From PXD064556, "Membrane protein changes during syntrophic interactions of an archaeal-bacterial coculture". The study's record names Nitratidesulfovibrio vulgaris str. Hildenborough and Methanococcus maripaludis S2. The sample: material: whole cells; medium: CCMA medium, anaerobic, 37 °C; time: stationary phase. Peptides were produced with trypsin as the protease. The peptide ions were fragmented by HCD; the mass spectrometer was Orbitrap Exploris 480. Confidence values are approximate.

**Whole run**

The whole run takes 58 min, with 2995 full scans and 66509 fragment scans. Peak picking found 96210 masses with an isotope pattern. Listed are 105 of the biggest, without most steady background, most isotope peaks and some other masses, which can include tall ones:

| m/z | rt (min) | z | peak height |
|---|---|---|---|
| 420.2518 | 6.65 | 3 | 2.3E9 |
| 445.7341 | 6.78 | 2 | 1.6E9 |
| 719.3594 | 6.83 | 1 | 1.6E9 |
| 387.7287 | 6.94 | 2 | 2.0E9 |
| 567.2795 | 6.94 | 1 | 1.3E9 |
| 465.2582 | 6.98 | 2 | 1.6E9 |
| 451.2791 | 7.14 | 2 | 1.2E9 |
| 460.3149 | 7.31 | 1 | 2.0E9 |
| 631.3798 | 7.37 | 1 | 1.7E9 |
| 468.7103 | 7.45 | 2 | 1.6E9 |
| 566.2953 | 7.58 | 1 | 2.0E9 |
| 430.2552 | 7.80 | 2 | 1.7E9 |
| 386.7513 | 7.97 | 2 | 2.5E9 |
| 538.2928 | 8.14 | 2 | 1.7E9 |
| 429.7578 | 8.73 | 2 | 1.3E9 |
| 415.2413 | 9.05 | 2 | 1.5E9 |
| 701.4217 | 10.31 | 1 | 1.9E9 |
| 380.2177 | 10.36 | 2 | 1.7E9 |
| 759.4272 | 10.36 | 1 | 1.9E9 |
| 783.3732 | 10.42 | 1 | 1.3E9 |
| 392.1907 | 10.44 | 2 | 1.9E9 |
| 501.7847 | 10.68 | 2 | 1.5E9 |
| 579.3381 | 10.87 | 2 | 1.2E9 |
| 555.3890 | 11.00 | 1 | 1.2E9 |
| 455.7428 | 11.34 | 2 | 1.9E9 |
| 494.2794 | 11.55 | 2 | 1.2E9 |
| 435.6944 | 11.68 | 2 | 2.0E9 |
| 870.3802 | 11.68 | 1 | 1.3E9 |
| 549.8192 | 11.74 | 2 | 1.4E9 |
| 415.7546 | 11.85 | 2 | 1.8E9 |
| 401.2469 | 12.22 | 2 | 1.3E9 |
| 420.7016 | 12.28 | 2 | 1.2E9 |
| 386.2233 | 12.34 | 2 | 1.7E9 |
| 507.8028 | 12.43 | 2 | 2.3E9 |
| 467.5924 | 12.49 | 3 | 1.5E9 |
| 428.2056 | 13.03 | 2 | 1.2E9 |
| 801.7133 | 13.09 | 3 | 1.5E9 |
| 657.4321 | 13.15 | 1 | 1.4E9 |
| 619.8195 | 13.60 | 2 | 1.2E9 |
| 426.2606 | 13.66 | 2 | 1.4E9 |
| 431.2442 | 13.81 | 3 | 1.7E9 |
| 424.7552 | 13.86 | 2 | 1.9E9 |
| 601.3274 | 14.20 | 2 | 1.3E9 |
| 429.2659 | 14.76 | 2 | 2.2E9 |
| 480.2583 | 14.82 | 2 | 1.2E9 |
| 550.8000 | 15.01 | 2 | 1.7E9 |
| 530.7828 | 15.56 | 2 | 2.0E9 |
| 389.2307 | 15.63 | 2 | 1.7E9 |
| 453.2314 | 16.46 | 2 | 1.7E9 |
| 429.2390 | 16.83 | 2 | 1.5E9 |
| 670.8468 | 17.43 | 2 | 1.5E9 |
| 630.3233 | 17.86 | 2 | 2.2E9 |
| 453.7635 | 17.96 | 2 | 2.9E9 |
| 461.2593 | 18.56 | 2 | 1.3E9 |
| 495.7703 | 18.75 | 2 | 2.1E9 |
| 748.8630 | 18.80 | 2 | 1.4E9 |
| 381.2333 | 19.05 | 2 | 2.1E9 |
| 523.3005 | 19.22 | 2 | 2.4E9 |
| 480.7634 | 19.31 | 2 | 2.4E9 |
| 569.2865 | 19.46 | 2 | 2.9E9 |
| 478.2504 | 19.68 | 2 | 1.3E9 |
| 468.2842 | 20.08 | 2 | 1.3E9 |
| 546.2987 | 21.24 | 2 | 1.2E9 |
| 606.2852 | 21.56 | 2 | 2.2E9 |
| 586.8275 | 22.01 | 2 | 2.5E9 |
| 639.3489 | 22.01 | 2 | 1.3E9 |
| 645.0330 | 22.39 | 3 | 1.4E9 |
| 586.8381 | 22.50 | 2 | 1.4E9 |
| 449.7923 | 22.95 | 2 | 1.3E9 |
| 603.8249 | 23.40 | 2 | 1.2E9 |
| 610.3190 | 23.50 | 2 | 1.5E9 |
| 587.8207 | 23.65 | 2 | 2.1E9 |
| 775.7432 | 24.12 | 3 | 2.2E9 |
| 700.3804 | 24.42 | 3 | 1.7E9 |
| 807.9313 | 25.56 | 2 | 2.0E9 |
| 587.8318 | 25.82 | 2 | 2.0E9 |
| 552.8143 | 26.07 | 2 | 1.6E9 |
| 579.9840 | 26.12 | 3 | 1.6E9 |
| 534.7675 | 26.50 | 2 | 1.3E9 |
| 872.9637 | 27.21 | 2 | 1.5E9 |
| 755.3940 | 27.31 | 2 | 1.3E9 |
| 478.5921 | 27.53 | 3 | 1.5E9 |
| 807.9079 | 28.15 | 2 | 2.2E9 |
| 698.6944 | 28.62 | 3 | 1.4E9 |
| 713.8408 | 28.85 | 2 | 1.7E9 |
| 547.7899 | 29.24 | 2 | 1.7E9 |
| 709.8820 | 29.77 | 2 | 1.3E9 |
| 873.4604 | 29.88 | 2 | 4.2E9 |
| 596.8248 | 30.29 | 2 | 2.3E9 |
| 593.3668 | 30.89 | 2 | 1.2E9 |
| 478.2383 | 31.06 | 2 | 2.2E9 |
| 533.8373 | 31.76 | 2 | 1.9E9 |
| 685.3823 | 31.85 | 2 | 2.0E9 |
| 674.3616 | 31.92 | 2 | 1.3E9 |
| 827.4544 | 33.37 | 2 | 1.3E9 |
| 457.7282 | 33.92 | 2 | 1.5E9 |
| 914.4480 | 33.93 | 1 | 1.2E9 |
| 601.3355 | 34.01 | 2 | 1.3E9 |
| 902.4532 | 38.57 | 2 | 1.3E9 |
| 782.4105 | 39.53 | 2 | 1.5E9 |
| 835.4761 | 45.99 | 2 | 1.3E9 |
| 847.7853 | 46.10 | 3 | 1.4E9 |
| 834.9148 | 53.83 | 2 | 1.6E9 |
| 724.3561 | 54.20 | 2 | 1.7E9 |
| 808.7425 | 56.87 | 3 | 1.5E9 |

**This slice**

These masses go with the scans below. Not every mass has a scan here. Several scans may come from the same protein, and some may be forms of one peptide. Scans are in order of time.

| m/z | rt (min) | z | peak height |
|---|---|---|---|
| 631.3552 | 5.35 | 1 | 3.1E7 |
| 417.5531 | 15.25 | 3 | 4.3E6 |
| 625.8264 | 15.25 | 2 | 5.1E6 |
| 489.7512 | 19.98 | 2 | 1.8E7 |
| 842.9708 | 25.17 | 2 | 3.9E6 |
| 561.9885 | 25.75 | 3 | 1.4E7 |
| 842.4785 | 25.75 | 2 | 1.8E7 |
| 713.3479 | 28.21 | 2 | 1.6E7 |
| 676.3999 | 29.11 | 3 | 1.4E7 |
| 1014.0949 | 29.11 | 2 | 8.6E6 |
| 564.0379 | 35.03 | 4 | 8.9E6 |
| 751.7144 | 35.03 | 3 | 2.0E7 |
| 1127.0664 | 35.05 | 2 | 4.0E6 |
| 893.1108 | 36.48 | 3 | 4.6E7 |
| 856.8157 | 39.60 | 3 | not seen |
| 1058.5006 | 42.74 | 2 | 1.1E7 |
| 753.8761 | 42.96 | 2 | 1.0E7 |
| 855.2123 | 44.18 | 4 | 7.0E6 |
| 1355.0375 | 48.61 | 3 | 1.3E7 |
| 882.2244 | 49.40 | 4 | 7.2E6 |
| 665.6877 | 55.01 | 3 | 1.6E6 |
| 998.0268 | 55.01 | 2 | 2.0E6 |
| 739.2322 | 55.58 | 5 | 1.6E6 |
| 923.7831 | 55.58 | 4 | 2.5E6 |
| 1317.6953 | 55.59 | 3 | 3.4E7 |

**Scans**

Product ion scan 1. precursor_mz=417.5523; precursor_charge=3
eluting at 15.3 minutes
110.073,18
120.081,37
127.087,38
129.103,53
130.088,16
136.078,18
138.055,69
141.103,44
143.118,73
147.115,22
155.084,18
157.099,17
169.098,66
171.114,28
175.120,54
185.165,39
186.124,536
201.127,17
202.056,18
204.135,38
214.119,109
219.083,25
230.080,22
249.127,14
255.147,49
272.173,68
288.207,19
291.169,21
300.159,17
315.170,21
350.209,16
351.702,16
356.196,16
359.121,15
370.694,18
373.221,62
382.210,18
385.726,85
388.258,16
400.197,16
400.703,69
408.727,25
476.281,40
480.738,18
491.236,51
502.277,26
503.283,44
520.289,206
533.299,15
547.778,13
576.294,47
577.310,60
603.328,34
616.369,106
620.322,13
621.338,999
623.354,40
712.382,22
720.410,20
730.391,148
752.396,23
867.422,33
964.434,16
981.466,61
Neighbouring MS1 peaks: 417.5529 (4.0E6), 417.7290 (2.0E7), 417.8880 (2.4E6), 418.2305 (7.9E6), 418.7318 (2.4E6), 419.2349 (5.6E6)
Peak labels:
immonium F: 120.08
a2+: 129.10
y1-NH3+: 130.09
y1+: 147.12
b2+: 157.10
y2-H2O+: 186.12
y4-H2O++: 201.13
y2+: 204.14
y3+: 291.17
y5+: 476.28
b9++: 480.74
y9++: 491.24
y10++: 547.78
y11++: 576.29
y6+: 623.35
y7+: 752.40
y8+: 867.42
y9-NH3+: 964.43
y9+: 981.47
Leading candidate: VGINDEFGKSGK (90%)
Source protein: Transketoloase, C terminal half (MMP1113, Q6LY78, Methanococcus maripaludis)

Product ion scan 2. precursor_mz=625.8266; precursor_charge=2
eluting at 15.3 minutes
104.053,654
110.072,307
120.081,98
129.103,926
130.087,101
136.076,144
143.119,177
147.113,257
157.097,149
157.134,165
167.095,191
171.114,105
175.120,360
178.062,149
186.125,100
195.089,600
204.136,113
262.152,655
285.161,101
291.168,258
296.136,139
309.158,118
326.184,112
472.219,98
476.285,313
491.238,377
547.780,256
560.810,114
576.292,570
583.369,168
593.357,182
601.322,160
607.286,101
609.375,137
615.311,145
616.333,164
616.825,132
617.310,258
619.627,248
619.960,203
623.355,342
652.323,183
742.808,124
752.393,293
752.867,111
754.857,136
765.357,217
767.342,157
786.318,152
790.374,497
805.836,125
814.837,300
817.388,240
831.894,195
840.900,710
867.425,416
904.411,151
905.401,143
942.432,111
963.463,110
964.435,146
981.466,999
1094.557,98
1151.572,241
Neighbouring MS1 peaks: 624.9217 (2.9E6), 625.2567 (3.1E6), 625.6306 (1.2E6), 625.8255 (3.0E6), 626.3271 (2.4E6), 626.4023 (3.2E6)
The same neutral mass as scan 1, in a different charge state and at about the same time. Recurring here: scan 1's y5+, y6+, y7+, y8+, y9+, y9++, y10++ and y11++.
Peak labels:
immonium F: 120.08
a2+: 129.10
y1-NH3+: 130.09
internal-GI-CO: 143.12
y1+: 147.11
b2+: 157.10
internal-GI: 171.11
y2-H2O+: 186.13
y2+: 204.14
y3+: 291.17
y5+: 476.29
y9++: 491.24
y10++: 547.78
y11++: 576.29
precursor-H2O++: 616.83
precursor-NH3++: 617.31
y6+: 623.36
y7+: 752.39
y8+: 867.43
y9-H2O+: 963.46
y9-NH3+: 964.44
y9+: 981.47
y10+: 1094.56
y11+: 1151.57
Leading candidate: VGINDEFGKSGK (99%)
Source protein: Transketoloase, C terminal half (MMP1113, Q6LY78, Methanococcus maripaludis)

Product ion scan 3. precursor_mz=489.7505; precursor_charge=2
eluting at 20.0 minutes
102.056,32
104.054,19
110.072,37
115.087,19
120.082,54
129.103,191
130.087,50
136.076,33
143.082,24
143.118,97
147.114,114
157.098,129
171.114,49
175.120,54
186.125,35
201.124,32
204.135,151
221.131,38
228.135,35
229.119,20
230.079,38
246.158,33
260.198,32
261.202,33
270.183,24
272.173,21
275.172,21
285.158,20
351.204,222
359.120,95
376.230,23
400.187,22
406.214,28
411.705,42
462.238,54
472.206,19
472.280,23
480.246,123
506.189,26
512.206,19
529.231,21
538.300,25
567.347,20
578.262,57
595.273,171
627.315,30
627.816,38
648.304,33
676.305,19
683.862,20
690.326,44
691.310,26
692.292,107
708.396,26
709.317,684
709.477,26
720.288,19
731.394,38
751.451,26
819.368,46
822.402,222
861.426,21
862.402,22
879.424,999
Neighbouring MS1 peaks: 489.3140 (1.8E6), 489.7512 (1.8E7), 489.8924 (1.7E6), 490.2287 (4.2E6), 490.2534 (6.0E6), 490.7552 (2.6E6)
Against scan 1, this peptide measures about 272.15 Da lighter. Shared peaks include scan 1's b2+, y1+ and y2+. Moved by the same mass, divided by the ion's charge: scan 1's y6+ to 351.20 (y3+ here), y7+ to 480.25 (y4+ here), y8+ to 595.27 (y5+ here), y9+ to 709.32 (y6+ here), y10++ to 411.71 (y7++ here).
Peak labels:
immonium E: 102.06
immonium F: 120.08
a2+: 129.10
y1-NH3+: 130.09
internal-GI-CO: 143.12
y1+: 147.11
b2+: 157.10
internal-GI: 171.11
y2-H2O+: 186.13
y2+: 204.14
internal-IN: 228.14
internal-ND: 230.08
b3+: 270.18
internal-GIN: 285.16
y3+: 351.20
internal-NDE: 359.12
internal-GIND: 400.19
y7++: 411.71
y4-H2O+: 462.24
internal-INDE: 472.21
y4+: 480.25
internal-NDEF: 506.19
y5+: 595.27
y6-H2O+: 691.31
y6-NH3+: 692.29
y6+: 709.32
y7+: 822.40
y8-NH3+: 862.40
y8+: 879.42
Leading candidate: VGINDEFGK (99%)
Source protein: Transketoloase, C terminal half (MMP1113, Q6LY78, Methanococcus maripaludis)
Probable second peptide in the scan: DGVRFDEAGDMAGK, charge 3, m/z 489.89; its peaks: y3+ 275.17, y4+ 406.21, y6+ 578.26, b6+ 690.33, b7+ 819.37

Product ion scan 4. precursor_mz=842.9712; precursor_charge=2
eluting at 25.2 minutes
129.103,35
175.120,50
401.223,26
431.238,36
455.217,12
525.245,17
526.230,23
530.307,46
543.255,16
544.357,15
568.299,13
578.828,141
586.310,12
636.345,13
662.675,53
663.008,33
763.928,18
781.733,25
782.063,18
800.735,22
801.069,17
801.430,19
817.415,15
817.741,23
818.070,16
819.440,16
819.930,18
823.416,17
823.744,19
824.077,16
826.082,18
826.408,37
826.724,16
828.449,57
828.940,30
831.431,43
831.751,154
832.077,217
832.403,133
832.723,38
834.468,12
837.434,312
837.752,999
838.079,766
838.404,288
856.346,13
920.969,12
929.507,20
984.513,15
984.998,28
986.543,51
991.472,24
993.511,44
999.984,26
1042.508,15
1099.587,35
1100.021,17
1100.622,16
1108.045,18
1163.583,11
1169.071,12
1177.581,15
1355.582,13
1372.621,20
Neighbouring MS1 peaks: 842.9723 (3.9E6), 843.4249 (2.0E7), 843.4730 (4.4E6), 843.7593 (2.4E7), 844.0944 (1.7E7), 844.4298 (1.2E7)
Peak labels:
y1+: 175.12
b4-H2O+: 455.22
y5+: 544.36
b5-H2O+: 568.30
b5+: 586.31
y11+: 986.54
Leading candidate: ELETLIGGAAAN(+0.98)GAIKR (65%)
Source protein: H(2)-forming methylenetetrahydromethanopterin dehydrogenase related protein (hmdII, Q6LWJ3, Methanococcus maripaludis), if the peptide is right

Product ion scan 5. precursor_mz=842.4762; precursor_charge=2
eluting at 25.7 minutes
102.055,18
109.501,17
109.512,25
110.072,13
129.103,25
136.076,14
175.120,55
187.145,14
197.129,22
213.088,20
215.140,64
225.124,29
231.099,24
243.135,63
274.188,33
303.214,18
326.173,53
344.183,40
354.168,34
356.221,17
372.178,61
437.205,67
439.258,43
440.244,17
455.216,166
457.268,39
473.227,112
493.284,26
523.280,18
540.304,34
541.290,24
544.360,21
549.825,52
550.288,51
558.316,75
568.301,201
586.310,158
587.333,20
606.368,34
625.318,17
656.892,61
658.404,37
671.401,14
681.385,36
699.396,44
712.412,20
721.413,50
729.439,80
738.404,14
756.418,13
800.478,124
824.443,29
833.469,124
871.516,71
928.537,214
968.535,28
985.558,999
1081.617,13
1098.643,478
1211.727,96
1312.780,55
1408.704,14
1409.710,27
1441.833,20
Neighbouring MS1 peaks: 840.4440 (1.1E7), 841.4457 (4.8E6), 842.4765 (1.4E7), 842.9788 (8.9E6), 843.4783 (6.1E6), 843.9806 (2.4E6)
Peak labels:
a1+: 102.06
y1+: 175.12
internal-ET-H2O: 213.09
a2+: 215.14
b2-H2O+: 225.12
internal-ET: 231.10
b2+: 243.14
y2+: 303.21
a3+: 344.18
b3-H2O+: 354.17
b3+: 372.18
b4-H2O+: 455.22
internal-LETL: 457.27
b4+: 473.23
y11++: 493.28
y5+: 544.36
y12++: 549.83
a5+: 558.32
b5-H2O+: 568.30
b5+: 586.31
y13++: 606.37
y14++: 656.89
y6+: 658.40
a6+: 671.40
b6-H2O+: 681.39
b6+: 699.40
y7-NH3+: 712.41
y15++: 721.41
y7+: 729.44
b7-H2O+: 738.40
b7+: 756.42
y8+: 800.48
precursor-H2O++: 833.47
y9+: 871.52
y10+: 928.54
y11-NH3+: 968.54
y11+: 985.56
y12-NH3+: 1081.62
y12+: 1098.64
y13+: 1211.73
y14+: 1312.78
y15+: 1441.83
Leading candidate: ELETLIGGAAANGAIKR (99%)
Source protein: H(2)-forming methylenetetrahydromethanopterin dehydrogenase related protein (hmdII, Q6LWJ3, Methanococcus maripaludis)

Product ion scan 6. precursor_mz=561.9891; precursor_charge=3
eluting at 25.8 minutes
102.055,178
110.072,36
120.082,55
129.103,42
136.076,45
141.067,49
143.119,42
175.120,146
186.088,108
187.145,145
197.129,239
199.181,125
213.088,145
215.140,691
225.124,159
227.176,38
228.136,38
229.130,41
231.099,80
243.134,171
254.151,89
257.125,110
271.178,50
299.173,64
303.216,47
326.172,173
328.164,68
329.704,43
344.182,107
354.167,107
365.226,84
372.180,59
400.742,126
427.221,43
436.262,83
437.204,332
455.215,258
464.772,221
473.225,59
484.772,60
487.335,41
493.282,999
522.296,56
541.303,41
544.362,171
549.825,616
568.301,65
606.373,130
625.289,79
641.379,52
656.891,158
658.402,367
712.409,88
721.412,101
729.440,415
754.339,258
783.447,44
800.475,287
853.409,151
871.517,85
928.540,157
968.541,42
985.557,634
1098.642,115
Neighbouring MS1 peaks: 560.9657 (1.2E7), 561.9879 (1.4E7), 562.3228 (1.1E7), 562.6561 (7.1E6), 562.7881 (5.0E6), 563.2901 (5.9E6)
Same neutral mass as scan 5, in a different charge state and at about the same time. The peaks in common include scan 5's y10+, y11+, y11++, y12+, y12++, y13++, y14++ and y15++.
Peak labels:
a1+: 102.06
y1+: 175.12
internal-AN: 186.09
internal-LI-CO: 199.18
internal-ET-H2O: 213.09
a2+: 215.14
b2-H2O+: 225.12
internal-LI: 227.18
internal-IGG: 228.14
internal-ET: 231.10
b2+: 243.13
internal-AAN: 257.13
internal-IGGA: 299.17
y2+: 303.22
internal-AAAN: 328.16
y6++: 329.70
a3+: 344.18
b3-H2O+: 354.17
y7++: 365.23
b3+: 372.18
y8++: 400.74
y9++: 436.26
b4-H2O+: 455.22
y10++: 464.77
b4+: 473.23
y11-NH3++: 484.77
y4+: 487.34
y11++: 493.28
y5+: 544.36
y12++: 549.83
b5-H2O+: 568.30
y13++: 606.37
y6-NH3+: 641.38
y14++: 656.89
y6+: 658.40
y7-NH3+: 712.41
y15++: 721.41
y7+: 729.44
y8-NH3+: 783.45
y8+: 800.48
y9+: 871.52
y10+: 928.54
y11-NH3+: 968.54
y11+: 985.56
y12+: 1098.64
Leading candidate: ELETLIGGAAANGAIKR (99%)
Source protein: H(2)-forming methylenetetrahydromethanopterin dehydrogenase related protein (hmdII, Q6LWJ3, Methanococcus maripaludis)

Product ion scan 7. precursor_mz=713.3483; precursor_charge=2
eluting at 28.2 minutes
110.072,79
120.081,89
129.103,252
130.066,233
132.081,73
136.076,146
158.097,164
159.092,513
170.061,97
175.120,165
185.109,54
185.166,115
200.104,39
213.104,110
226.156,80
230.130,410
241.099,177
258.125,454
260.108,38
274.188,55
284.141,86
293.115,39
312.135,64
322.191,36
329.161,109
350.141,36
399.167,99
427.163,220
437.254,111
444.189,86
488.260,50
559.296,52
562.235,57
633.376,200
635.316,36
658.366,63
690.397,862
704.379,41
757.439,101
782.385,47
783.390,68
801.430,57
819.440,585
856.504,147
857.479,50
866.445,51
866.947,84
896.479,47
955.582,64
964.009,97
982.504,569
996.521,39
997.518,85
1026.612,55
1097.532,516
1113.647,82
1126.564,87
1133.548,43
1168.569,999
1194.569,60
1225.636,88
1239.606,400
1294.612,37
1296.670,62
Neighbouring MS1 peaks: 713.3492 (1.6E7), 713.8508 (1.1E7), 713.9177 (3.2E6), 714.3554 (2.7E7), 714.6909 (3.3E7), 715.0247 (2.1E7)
Peak labels:
immonium Y: 136.08
immonium W: 159.09
y1+: 175.12
a2+: 230.13
b2+: 258.13
y2+: 274.19
internal-YE: 293.12
b3+: 329.16
y3+: 437.25
b4+: 444.19
y5+: 633.38
y6+: 690.40
y7-H2O+: 801.43
y7+: 819.44
y8+: 982.50
y9+: 1097.53
y10+: 1168.57
y11+: 1239.61
Leading candidate: WAADYEGPVYVR (99%)
Source protein: Transketoloase, C terminal half (MMP1113, Q6LY78, Methanococcus maripaludis)

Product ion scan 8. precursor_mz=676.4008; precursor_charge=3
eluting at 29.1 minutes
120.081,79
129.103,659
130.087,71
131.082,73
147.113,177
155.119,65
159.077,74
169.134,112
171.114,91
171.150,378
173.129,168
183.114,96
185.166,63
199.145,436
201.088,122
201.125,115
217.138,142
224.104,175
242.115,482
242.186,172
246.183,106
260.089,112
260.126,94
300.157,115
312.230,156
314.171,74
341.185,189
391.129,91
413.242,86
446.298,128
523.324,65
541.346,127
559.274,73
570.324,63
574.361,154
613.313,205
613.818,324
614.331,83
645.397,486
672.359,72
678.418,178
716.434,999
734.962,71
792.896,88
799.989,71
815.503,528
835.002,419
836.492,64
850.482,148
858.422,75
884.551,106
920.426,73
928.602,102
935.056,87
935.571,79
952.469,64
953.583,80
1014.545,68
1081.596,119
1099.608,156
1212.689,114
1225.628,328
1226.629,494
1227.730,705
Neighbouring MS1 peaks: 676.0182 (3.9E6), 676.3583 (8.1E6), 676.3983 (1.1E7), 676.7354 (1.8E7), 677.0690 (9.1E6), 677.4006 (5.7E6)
Peak labels:
y1-H2O+: 129.10
y1-NH3+: 130.09
a2+: 131.08
y1+: 147.11
b2+: 159.08
internal-VA: 171.11
internal-TV-CO: 173.13
internal-TV-H2O: 183.11
internal-AE: 201.09
internal-TV: 201.13
b3-H2O+: 242.12
internal-IK: 242.19
y2+: 246.18
b3+: 260.13
internal-VAE: 300.16
internal-AEI: 314.17
b4-H2O+: 341.19
internal-VAEI: 413.24
y4+: 446.30
b6+: 559.27
y5+: 574.36
y6+: 645.40
b7+: 672.36
y13++: 678.42
y7+: 716.43
y14++: 734.96
y8+: 815.50
y16++: 835.00
y18++: 935.06
b11-H2O+: 1081.60
b11+: 1099.61
b12+: 1212.69
y12+: 1227.73
Leading candidate: ASTVAEIKPTTLVAAQSLVK (99%)
Source protein: H(2)-forming methylenetetrahydromethanopterin dehydrogenase related protein (hmdII, Q6LWJ3, Methanococcus maripaludis)

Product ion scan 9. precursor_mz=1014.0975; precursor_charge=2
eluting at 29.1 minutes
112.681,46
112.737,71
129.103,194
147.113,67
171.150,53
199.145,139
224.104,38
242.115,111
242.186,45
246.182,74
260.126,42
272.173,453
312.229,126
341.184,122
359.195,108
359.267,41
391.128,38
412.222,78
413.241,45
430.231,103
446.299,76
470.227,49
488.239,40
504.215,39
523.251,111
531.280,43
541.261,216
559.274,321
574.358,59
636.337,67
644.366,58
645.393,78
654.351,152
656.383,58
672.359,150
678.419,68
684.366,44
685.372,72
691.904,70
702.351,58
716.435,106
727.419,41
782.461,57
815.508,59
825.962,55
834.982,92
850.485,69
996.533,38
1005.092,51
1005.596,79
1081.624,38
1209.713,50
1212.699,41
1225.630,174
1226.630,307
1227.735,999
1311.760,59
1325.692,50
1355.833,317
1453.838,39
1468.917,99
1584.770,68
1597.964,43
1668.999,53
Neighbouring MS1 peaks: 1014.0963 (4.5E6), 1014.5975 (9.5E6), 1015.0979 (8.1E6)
The same neutral mass as scan 8, at another charge and at about the same time. Shared peaks include that scan's y2+, y4+, y5+, y6+, y7+, y8+, y12+ and y13++.
Peak labels:
y1-H2O+: 129.10
y1+: 147.11
b3-H2O+: 242.12
internal-IK: 242.19
y2+: 246.18
b3+: 260.13
b4-H2O+: 341.18
b4+: 359.20
y3+: 359.27
b5-H2O+: 412.22
internal-VAEI: 413.24
b5+: 430.23
y4+: 446.30
a6+: 531.28
b6-H2O+: 541.26
b6+: 559.27
y5+: 574.36
a7+: 644.37
y6+: 645.39
b7-H2O+: 654.35
b13++: 656.38
b7+: 672.36
y13++: 678.42
b14++: 691.90
y7+: 716.44
b15++: 727.42
y8+: 815.51
b17-H2O++: 825.96
precursor-H2O++: 1005.09
precursor-H2O++ isotope: 1005.60
b12+: 1212.70
y12+: 1227.74
b13+: 1311.76
y13+: 1355.83
b15+: 1453.84
y14+: 1468.92
y15+: 1597.96
y16+: 1669.00
Leading candidate: ASTVAEIKPTTLVAAQSLVK (99%)
Source protein: H(2)-forming methylenetetrahydromethanopterin dehydrogenase related protein (hmdII, Q6LWJ3, Methanococcus maripaludis)
Probable second peptide in the scan: VVLMGSDVPDYPHELVQK, charge 2, m/z 1013.53; its peaks: b2+ 199.15, b3+ 312.23, b7+ 702.35, y7+ 850.49, y10+ 1225.63

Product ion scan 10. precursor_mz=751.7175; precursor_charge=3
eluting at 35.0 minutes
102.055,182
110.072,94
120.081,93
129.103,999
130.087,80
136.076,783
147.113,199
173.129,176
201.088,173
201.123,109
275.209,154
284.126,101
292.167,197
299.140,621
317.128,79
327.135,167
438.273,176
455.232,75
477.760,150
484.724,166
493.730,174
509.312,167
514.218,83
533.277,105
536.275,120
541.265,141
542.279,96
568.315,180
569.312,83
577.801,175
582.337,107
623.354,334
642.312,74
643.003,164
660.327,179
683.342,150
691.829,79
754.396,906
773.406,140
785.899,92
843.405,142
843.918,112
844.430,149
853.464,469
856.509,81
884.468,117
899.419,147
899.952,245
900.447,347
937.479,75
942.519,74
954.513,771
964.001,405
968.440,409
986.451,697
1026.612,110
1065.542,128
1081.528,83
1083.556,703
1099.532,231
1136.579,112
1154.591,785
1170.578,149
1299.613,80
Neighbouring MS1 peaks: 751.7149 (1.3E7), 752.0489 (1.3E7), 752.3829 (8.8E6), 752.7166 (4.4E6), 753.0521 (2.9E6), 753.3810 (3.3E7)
Peak labels:
immonium E: 102.06
y1-H2O+: 129.10
y1-NH3+: 130.09
immonium Y: 136.08
y1+: 147.11
internal-SI-CO: 173.13
internal-AE: 201.09
internal-SI: 201.12
y2+: 275.21
internal-YK: 292.17
a2+: 299.14
internal-MNA: 317.13
b2+: 327.14
y3+: 438.27
b3+: 455.23
y8++: 477.76
b8-H2O++: 484.72
b8++: 493.73
y4+: 509.31
y9-H2O++: 533.28
b9-H2O++: 541.27
y9++: 542.28
b4+: 568.32
y10++: 577.80
y5+: 623.35
y17+++: 643.00
b5+: 683.34
b12-H2O++: 691.83
y6+: 754.40
y14++: 785.90
y15++: 843.41
y7+: 853.46
b7+: 899.42
y16++: 899.95
y16++ isotope: 900.45
y8-NH3+: 937.48
y8+: 954.51
y17++: 964.00
b8-H2O+: 968.44
b8+: 986.45
y9-H2O+: 1065.54
b9-H2O+: 1081.53
y9+: 1083.56
b9+: 1099.53
y10-H2O+: 1136.58
y10+: 1154.59
b10+: 1170.58
b11+: 1299.61
Leading candidate: YYKLDSESIAETVMNAYKK (99%)
Source protein: Transketoloase, C terminal half (MMP1113, Q6LY78, Methanococcus maripaludis)

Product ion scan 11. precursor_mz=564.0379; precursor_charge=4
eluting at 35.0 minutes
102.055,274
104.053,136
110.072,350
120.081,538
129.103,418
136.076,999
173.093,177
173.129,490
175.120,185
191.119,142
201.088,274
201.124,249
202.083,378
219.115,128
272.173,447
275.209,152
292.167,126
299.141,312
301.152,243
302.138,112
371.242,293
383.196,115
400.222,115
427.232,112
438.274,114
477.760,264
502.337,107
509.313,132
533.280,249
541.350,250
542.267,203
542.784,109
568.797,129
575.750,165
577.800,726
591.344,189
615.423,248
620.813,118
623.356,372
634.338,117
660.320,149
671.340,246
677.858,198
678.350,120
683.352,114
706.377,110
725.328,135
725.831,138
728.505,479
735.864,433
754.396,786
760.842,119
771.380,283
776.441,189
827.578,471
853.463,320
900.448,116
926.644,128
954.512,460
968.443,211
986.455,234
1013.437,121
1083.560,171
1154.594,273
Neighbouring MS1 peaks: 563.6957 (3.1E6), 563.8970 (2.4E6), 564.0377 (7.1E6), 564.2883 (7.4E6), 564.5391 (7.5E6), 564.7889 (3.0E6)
The same neutral mass as scan 10, at another charge and at about the same time. Recurring here: that scan's y5+, y6+, y7+, y8+, y8++, y9+, y10+ and y10++.
Peak labels:
immonium E: 102.06
immonium M: 104.05
y1-H2O+: 129.10
immonium Y: 136.08
internal-AE-CO: 173.09
internal-SI-CO: 173.13
internal-AE: 201.09
internal-SI: 201.12
b3-H2O++: 219.12
y2+: 275.21
internal-YK: 292.17
a2+: 299.14
internal-AET: 302.14
y7++: 427.23
y3+: 438.27
y8++: 477.76
y4+: 509.31
y9-H2O++: 533.28
y10-H2O++: 568.80
y10++: 577.80
y5+: 623.36
y11++: 634.34
y12++: 677.86
y6+: 754.40
y7+: 853.46
y8+: 954.51
b8-H2O+: 968.44
b8+: 986.46
y9+: 1083.56
y10+: 1154.59
Leading candidate: YYKLDSESIAETVMNAYKK (99%)
Source protein: Transketoloase, C terminal half (MMP1113, Q6LY78, Methanococcus maripaludis)

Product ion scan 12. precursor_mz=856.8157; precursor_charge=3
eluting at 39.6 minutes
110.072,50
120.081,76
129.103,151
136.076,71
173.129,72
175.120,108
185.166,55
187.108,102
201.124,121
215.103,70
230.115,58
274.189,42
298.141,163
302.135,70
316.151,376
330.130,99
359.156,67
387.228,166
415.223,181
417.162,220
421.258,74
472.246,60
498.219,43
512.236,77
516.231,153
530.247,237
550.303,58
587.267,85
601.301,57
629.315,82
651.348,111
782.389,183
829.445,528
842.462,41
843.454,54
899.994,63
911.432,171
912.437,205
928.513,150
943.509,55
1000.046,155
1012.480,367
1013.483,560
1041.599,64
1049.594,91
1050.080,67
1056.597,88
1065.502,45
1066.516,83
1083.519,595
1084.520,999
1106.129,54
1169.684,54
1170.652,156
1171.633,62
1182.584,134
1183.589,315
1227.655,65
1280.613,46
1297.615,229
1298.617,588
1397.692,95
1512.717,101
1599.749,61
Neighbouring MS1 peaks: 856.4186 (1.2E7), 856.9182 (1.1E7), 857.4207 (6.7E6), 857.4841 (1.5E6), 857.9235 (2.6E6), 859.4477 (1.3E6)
Peak labels:
y1-H2O+: 129.10
a2+: 185.17
y8++: 415.22
y8+: 829.45
b8+: 842.46
y9+: 928.51
b9+: 943.51
y10+: 1041.60
b10+: 1056.60
b11+: 1169.68
y11+: 1170.65
y12+: 1227.66
Leading candidate: VLKDGTDITLIATGELVPEALNASK (90%)
Source protein: Transketoloase, C terminal half (MMP1113, Q6LY78, Methanococcus maripaludis)
Probable second peptide in the scan: ISDVDVATEMTEFVR, charge 2, m/z 856.41; its peaks: y1+ 175.12, b2+ 201.12, y2+ 274.19, b3+ 316.15, y3+ 421.26, b5+ 530.25, y4+ 550.30, b6+ 629.32, y5+ 651.35, y6+ 782.39, y7+ 911.43, y8+ 1012.48, y9+ 1083.52, y10+ 1182.58, y11+ 1297.62

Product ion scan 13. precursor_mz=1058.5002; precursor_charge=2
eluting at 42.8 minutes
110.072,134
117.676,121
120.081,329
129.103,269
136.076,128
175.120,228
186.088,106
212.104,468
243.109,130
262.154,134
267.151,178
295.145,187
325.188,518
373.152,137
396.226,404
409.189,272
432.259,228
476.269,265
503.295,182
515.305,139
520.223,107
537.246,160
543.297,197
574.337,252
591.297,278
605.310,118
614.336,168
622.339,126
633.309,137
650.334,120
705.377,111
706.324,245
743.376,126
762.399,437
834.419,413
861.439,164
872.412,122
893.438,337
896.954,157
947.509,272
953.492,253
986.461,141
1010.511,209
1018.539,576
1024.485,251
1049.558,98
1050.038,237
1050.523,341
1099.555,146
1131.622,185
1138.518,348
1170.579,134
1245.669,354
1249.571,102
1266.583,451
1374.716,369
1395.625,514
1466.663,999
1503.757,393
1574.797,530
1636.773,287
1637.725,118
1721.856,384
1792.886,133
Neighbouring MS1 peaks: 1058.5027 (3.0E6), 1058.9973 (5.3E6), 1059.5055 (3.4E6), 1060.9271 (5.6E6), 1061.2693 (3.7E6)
Peak labels:
immonium F: 120.08
y1+: 175.12
internal-NAG: 243.11
y2+: 262.15
a2+: 267.15
b2+: 295.15
b3+: 409.19
y4+: 432.26
y5+: 503.30
b5-NH3+: 520.22
b5+: 537.25
y6+: 574.34
a6+: 622.34
b6-NH3+: 633.31
b6+: 650.33
y7+: 705.38
y8+: 762.40
y9+: 893.44
y10+: 1024.49
y11+: 1138.52
y12-NH3+: 1249.57
y12+: 1266.58
y13+: 1395.63
y14+: 1466.66
y16+: 1636.77
Leading candidate: FFNAGIAEQNMMGMAAGLSR (99%)
Source protein: Transketoloase, C terminal half (MMP1113, Q6LY78, Methanococcus maripaludis)

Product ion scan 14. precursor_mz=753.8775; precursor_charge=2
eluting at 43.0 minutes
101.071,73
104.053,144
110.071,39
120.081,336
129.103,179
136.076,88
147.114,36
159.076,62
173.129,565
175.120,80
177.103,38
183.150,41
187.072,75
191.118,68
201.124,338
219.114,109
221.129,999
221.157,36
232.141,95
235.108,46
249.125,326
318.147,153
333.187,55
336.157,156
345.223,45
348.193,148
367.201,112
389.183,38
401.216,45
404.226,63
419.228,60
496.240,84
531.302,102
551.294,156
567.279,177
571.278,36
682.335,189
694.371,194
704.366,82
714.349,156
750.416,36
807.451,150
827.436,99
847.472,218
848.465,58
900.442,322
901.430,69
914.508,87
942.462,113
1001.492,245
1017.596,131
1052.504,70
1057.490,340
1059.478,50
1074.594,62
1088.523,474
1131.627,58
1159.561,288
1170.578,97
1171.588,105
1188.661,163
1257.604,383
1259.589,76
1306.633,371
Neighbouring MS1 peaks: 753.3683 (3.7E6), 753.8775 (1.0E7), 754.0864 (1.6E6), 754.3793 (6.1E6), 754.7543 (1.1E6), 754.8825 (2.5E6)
Peak labels:
immonium M: 104.05
immonium F: 120.08
internal-AS: 159.08
a2+: 173.13
y1+: 175.12
internal-FA-CO: 191.12
b2+: 201.12
internal-FA: 219.11
y2+: 232.14
y3+: 333.19
b3+: 348.19
b4-H2O+: 401.22
y4+: 404.23
b4+: 419.23
y5+: 551.29
y11-H2O++: 571.28
y6+: 682.34
y8+: 900.44
y9+: 1001.49
y10+: 1088.52
y11+: 1159.56
b12-H2O+: 1257.60
y12+: 1306.63
Leading candidate: TVFASTFAMFATGR (99%)
Source protein: Transketoloase, C terminal half (MMP1113, Q6LY78, Methanococcus maripaludis)
Probable second peptide in the scan: TFSIDDLFAEGYK, charge 2, m/z 753.36; its peaks: y1+ 147.11, b2+ 249.13, b3+ 336.16, y3+ 367.20, y4+ 496.24, y5+ 567.28, y6+ 714.35, y7+ 827.44, y8+ 942.46, y9+ 1057.49, y10+ 1170.58

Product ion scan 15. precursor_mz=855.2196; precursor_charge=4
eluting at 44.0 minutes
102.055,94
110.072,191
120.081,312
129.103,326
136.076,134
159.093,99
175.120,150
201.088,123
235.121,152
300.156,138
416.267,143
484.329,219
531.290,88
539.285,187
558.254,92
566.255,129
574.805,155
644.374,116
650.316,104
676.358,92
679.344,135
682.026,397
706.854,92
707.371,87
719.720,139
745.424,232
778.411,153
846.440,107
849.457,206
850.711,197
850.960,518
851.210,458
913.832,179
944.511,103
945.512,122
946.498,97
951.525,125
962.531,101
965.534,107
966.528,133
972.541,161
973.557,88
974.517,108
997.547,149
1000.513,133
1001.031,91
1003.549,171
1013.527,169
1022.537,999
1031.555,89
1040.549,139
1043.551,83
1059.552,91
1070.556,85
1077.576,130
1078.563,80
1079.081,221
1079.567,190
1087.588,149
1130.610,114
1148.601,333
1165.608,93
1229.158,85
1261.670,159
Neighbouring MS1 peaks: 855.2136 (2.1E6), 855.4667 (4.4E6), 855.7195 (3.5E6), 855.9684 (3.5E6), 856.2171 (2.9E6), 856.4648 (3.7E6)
Peak labels: nothing assigned
Leading candidate: unknown

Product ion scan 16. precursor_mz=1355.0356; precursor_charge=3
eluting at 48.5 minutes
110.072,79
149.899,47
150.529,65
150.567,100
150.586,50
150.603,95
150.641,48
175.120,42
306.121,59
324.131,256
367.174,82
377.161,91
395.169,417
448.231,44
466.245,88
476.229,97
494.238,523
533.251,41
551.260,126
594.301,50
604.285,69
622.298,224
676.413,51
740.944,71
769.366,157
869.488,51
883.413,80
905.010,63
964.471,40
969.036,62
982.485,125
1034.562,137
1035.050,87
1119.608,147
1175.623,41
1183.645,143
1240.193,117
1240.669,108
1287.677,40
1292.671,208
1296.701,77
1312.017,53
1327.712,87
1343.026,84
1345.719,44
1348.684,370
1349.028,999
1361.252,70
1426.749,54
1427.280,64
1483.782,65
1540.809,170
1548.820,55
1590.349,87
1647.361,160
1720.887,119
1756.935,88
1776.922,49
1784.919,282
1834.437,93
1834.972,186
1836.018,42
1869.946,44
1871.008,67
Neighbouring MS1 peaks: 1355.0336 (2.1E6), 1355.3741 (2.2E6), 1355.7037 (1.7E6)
Peak labels: nothing assigned
Leading candidate: none found
A peptide near this m/z would explain some peaks: EGHAVGAFNVNNMEIIQGIMQAGAEERAPLILQVSAGAR, charge 3, m/z 1354.70; its peaks: y1+ 175.12, b3+ 324.13, b4+ 395.17, b5+ 494.24, b6+ 551.26, b7+ 622.30, b8+ 769.37

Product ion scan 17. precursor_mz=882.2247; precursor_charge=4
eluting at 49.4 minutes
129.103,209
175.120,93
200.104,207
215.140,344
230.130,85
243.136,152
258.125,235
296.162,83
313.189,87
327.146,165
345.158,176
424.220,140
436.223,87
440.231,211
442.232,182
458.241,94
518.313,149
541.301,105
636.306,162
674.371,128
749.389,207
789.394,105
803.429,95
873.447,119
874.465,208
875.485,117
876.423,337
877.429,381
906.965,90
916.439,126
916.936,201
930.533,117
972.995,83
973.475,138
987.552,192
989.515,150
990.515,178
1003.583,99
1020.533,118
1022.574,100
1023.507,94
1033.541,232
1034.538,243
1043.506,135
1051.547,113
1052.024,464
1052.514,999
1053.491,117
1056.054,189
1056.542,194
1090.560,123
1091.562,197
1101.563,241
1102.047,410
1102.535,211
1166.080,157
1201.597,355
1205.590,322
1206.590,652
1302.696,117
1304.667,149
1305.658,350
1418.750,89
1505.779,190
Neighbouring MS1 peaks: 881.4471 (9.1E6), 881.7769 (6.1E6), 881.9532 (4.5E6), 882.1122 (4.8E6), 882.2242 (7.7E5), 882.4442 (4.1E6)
Peak labels:
y1-H2O+: 129.10
y7+: 803.43
b8-H2O+: 873.45
y8+: 874.47
b17++: 906.97
y9+: 987.55
b20++: 1020.53
b21++: 1056.05
y12+: 1302.70
Leading candidate: NSKDFIVSIEDHSIIGGLGGAISEVIAEDGLNKK (50%); else NSKDFIVSIEDHSIVAGLGGAISEVIAEDGLNKK (5%)
More than one peptide fits the precursor and some of the fragments.
Source protein: Transketoloase, C terminal half (MMP1113, Q6LY78, Methanococcus maripaludis), if the peptide is right
Probable second peptide in the scan: AWSLVDTISDAELWR, charge 2, m/z 881.45; its peaks: y1+ 175.12, b2+ 258.13, b3+ 345.16, b4+ 458.24, y6+ 789.39, y7+ 876.42, y8+ 989.52, y9+ 1090.56, y10+ 1205.59

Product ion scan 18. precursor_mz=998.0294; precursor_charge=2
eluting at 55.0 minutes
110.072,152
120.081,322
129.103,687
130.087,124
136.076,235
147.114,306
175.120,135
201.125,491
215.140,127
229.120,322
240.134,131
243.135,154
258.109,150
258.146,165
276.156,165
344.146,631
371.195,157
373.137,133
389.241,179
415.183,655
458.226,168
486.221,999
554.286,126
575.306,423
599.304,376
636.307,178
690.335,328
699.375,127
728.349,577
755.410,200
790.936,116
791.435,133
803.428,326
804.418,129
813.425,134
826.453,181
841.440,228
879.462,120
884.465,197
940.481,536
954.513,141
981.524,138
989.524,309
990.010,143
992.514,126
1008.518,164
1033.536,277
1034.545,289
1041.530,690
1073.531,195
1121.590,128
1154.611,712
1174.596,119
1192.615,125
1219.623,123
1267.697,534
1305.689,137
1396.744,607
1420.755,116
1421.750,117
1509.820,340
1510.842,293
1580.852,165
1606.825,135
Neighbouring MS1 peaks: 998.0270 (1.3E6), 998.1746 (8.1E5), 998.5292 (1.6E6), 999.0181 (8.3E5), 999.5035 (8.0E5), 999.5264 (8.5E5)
Peak labels:
immonium H: 110.07
y1-H2O+: 129.10
y1-NH3+: 130.09
y1+: 147.11
a2+: 201.13
internal-LT: 215.14
b2+: 229.12
internal-LE: 243.14
internal-DAA: 258.11
y2-H2O+: 258.15
y2+: 276.16
b3+: 344.15
internal-LDAA: 371.20
y3+: 389.24
b4+: 415.18
a5+: 458.23
b5+: 486.22
y5+: 575.31
b6+: 599.30
y6+: 690.34
b7+: 728.35
y13++: 755.41
y14++: 790.94
y14++ isotope: 791.44
y7+: 803.43
y15++: 826.45
b8+: 841.44
y8+: 940.48
b9+: 954.51
precursor-NH3++: 989.52
y9+: 1041.53
y10+: 1154.61
b11-H2O+: 1174.60
b11+: 1192.62
y11+: 1267.70
b12+: 1305.69
y12+: 1396.74
b13+: 1420.76
b13+ isotope: 1421.75
y13+: 1509.82
y14+: 1580.85
b15+: 1606.83
Leading candidate: DLDAALEILTHLDGELEK (99%)
Source protein: H(2)-forming methylenetetrahydromethanopterin dehydrogenase related protein (hmdII, Q6LWJ3, Methanococcus maripaludis)

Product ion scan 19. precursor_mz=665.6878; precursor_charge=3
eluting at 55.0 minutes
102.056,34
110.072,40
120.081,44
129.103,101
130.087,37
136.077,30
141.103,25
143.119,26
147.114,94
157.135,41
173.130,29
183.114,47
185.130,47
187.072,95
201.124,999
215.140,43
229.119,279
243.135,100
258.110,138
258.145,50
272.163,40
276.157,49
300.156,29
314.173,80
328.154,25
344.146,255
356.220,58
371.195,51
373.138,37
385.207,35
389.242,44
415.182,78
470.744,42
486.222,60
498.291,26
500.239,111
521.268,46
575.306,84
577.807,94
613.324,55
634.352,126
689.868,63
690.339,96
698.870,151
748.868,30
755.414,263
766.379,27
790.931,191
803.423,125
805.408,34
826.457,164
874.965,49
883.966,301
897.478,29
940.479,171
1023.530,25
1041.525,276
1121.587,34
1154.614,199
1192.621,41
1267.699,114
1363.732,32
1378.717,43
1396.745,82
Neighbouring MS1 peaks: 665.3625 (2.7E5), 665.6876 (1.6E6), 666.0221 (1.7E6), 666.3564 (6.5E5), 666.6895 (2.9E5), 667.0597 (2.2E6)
The same neutral mass as scan 18, at another charge and at about the same time. The peaks in common include that scan's y8+, y9+, y10+, y11+, y12+, y13++, y14++ and y15++.
Peak labels:
immonium E: 102.06
immonium H: 110.07
y1-H2O+: 129.10
y1-NH3+: 130.09
y1+: 147.11
internal-AL-CO: 157.14
internal-AL: 185.13
internal-DA: 187.07
a2+: 201.12
internal-LT: 215.14
b2+: 229.12
internal-LE: 243.14
internal-DAA: 258.11
y2-H2O+: 258.15
y2+: 276.16
internal-LDA: 300.16
internal-ALE: 314.17
b3+: 344.15
internal-LEI: 356.22
internal-LDAA: 371.20
internal-AALE: 385.21
y3+: 389.24
b4+: 415.18
y8++: 470.74
b5+: 486.22
y9++: 521.27
y5+: 575.31
y10++: 577.81
y11++: 634.35
y12-H2O++: 689.87
y6+: 690.34
y12++: 698.87
y13++: 755.41
y14++: 790.93
y7+: 803.42
y15++: 826.46
y16-H2O++: 874.97
y16++: 883.97
y8+: 940.48
y9-H2O+: 1023.53
y9+: 1041.53
y10+: 1154.61
b11+: 1192.62
y11+: 1267.70
y12-H2O+: 1378.72
y12+: 1396.75
Leading candidate: DLDAALEILTHLDGELEK (99%)
Source protein: H(2)-forming methylenetetrahydromethanopterin dehydrogenase related protein (hmdII, Q6LWJ3, Methanococcus maripaludis)

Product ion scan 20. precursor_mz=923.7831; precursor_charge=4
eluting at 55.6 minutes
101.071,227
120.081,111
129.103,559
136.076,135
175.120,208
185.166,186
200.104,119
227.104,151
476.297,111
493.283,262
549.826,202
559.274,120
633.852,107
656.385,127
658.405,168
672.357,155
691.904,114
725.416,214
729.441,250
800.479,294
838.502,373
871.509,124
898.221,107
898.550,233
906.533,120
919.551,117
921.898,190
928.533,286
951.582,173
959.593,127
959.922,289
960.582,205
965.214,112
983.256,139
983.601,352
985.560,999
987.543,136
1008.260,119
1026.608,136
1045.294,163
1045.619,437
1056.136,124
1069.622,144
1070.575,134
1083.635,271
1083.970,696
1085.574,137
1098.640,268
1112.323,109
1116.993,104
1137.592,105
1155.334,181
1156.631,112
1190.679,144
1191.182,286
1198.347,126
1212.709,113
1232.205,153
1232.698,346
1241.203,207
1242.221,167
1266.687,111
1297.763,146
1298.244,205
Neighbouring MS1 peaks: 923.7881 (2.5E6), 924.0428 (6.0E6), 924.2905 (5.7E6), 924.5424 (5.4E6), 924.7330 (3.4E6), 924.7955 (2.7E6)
Relative to scan 8, the neutral mass is about 1664.92 Da heavier. Shared peaks include scan 8's b6+, b7+ and b12+.
Peak labels:
immonium Q: 101.07
y1+: 175.12
internal-GAA: 200.10
y11++: 493.28
y12++: 549.83
b6+: 559.27
b13++: 656.39
y6+: 658.41
b7+: 672.36
b14++: 691.90
y7+: 729.44
y8+: 800.48
y9+: 871.51
y18++: 906.53
y10+: 928.53
y11+: 985.56
y31+++: 1045.29
y21++: 1056.14
b21++: 1069.62
y12+: 1098.64
b23++: 1190.68
y24++: 1191.18
b12+: 1212.71
b24-H2O++: 1232.21
b24-NH3++: 1232.70
b24++: 1241.20
b25++: 1297.76
Leading candidate: ASTVAEIKPTTLVAAQSLVKELETLIGGAAANGAIKR (90%)
Source protein: H(2)-forming methylenetetrahydromethanopterin dehydrogenase related protein (hmdII, Q6LWJ3, Methanococcus maripaludis)

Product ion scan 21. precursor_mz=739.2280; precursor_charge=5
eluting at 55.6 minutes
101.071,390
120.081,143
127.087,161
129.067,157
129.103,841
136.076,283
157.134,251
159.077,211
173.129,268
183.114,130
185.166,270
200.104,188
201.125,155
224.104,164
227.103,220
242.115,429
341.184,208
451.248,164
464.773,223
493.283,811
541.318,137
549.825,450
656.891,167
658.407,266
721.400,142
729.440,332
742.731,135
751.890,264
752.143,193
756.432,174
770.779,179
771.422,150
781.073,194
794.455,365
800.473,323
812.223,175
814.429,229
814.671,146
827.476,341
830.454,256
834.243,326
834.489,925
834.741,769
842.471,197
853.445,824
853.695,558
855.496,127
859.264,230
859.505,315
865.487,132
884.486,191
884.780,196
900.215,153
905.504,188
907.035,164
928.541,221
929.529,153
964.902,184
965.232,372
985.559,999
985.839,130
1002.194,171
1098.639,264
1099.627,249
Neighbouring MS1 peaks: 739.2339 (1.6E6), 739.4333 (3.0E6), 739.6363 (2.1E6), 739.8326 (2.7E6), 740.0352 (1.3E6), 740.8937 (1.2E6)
The same neutral mass as scan 20, at another charge and at about the same time. The peaks in common include scan 20's y6+, y7+, y8+, y10+, y11+, y11++, y12+ and y12++.
Peak labels:
immonium Q: 101.07
b2+: 159.08
internal-GAA: 200.10
b3-H2O+: 242.12
b4-H2O+: 341.18
y10++: 464.77
y11++: 493.28
y12-NH3++: 541.32
y12++: 549.83
y14++: 656.89
y6+: 658.41
y15++: 721.40
y7+: 729.44
y23+++: 770.78
y24+++: 794.46
y8+: 800.47
y25+++: 827.48
y17++: 842.47
b25+++: 865.49
y10+: 928.54
y29+++: 964.90
y29+++ isotope: 965.23
y11+: 985.56
y12+: 1098.64
Leading candidate: ASTVAEIKPTTLVAAQSLVKELETLIGGAAANGAIKR (90%)
Source protein: H(2)-forming methylenetetrahydromethanopterin dehydrogenase related protein (hmdII, Q6LWJ3, Methanococcus maripaludis)

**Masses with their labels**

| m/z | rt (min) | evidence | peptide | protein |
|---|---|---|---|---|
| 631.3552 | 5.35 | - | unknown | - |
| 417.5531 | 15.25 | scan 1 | VGINDEFGKSGK | Transketoloase, C terminal half (Q6LY78) |
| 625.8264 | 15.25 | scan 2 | VGINDEFGKSGK | Transketoloase, C terminal half (Q6LY78) |
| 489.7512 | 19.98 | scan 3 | VGINDEFGK | Transketoloase, C terminal half (Q6LY78) |
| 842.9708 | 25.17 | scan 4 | ELETLIGGAAAN(+0.98)GAIKR (uncertain) | hmdII, if the peptide is right |
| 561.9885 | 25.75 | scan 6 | ELETLIGGAAANGAIKR | hmdII |
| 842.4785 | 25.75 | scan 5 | ELETLIGGAAANGAIKR | hmdII |
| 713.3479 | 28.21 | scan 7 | WAADYEGPVYVR | Transketoloase, C terminal half (Q6LY78) |
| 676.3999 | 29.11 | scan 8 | ASTVAEIKPTTLVAAQSLVK | hmdII |
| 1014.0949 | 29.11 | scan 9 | ASTVAEIKPTTLVAAQSLVK | hmdII |
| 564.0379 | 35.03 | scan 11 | YYKLDSESIAETVMNAYKK | Transketoloase, C terminal half (Q6LY78) |
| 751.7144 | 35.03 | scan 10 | YYKLDSESIAETVMNAYKK | Transketoloase, C terminal half (Q6LY78) |
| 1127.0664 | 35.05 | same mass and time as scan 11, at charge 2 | YYKLDSESIAETVMNAYKK | Transketoloase, C terminal half (Q6LY78) |
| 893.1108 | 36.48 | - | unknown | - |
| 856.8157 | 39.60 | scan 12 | VLKDGTDITLIATGELVPEALNASK | Transketoloase, C terminal half (Q6LY78) |
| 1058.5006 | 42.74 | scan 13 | FFNAGIAEQNMMGMAAGLSR | Transketoloase, C terminal half (Q6LY78) |
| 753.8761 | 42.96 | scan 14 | TVFASTFAMFATGR | Transketoloase, C terminal half (Q6LY78) |
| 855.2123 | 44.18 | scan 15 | unknown | - |
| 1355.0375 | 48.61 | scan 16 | unknown | - |
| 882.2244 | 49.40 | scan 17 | NSKDFIVSIEDHSIIGGLGGAISEVIAEDGLNKK (uncertain) | Transketoloase, C terminal half (Q6LY78), if the peptide is right |
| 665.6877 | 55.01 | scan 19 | DLDAALEILTHLDGELEK | hmdII |
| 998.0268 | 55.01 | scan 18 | DLDAALEILTHLDGELEK | hmdII |
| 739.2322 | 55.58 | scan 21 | ASTVAEIKPTTLVAAQSLVKELETLIGGAAANGAIKR | hmdII |
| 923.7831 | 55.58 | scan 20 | ASTVAEIKPTTLVAAQSLVKELETLIGGAAANGAIKR | hmdII |
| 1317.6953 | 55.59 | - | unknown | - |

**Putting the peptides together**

- Scans 1, 2, 3, 7, 10, 11, 12, 13 and 14: 7 peptides of Transketoloase, C terminal half (MMP1113, Q6LY78, Methanococcus maripaludis). These scans cover residues 50-69, 73-86, 152-163, 188-212, 276-287 and 294-312 of its 312 residues. Scan 17 may belong here too.
- Scans 5, 6, 8, 9, 18, 19, 20 and 21: 4 peptides of H(2)-forming methylenetetrahydromethanopterin dehydrogenase related protein (hmdII, Q6LWJ3, Methanococcus maripaludis). These scans cover residues 280-334 of its 341 residues. Scan 4 may belong here too.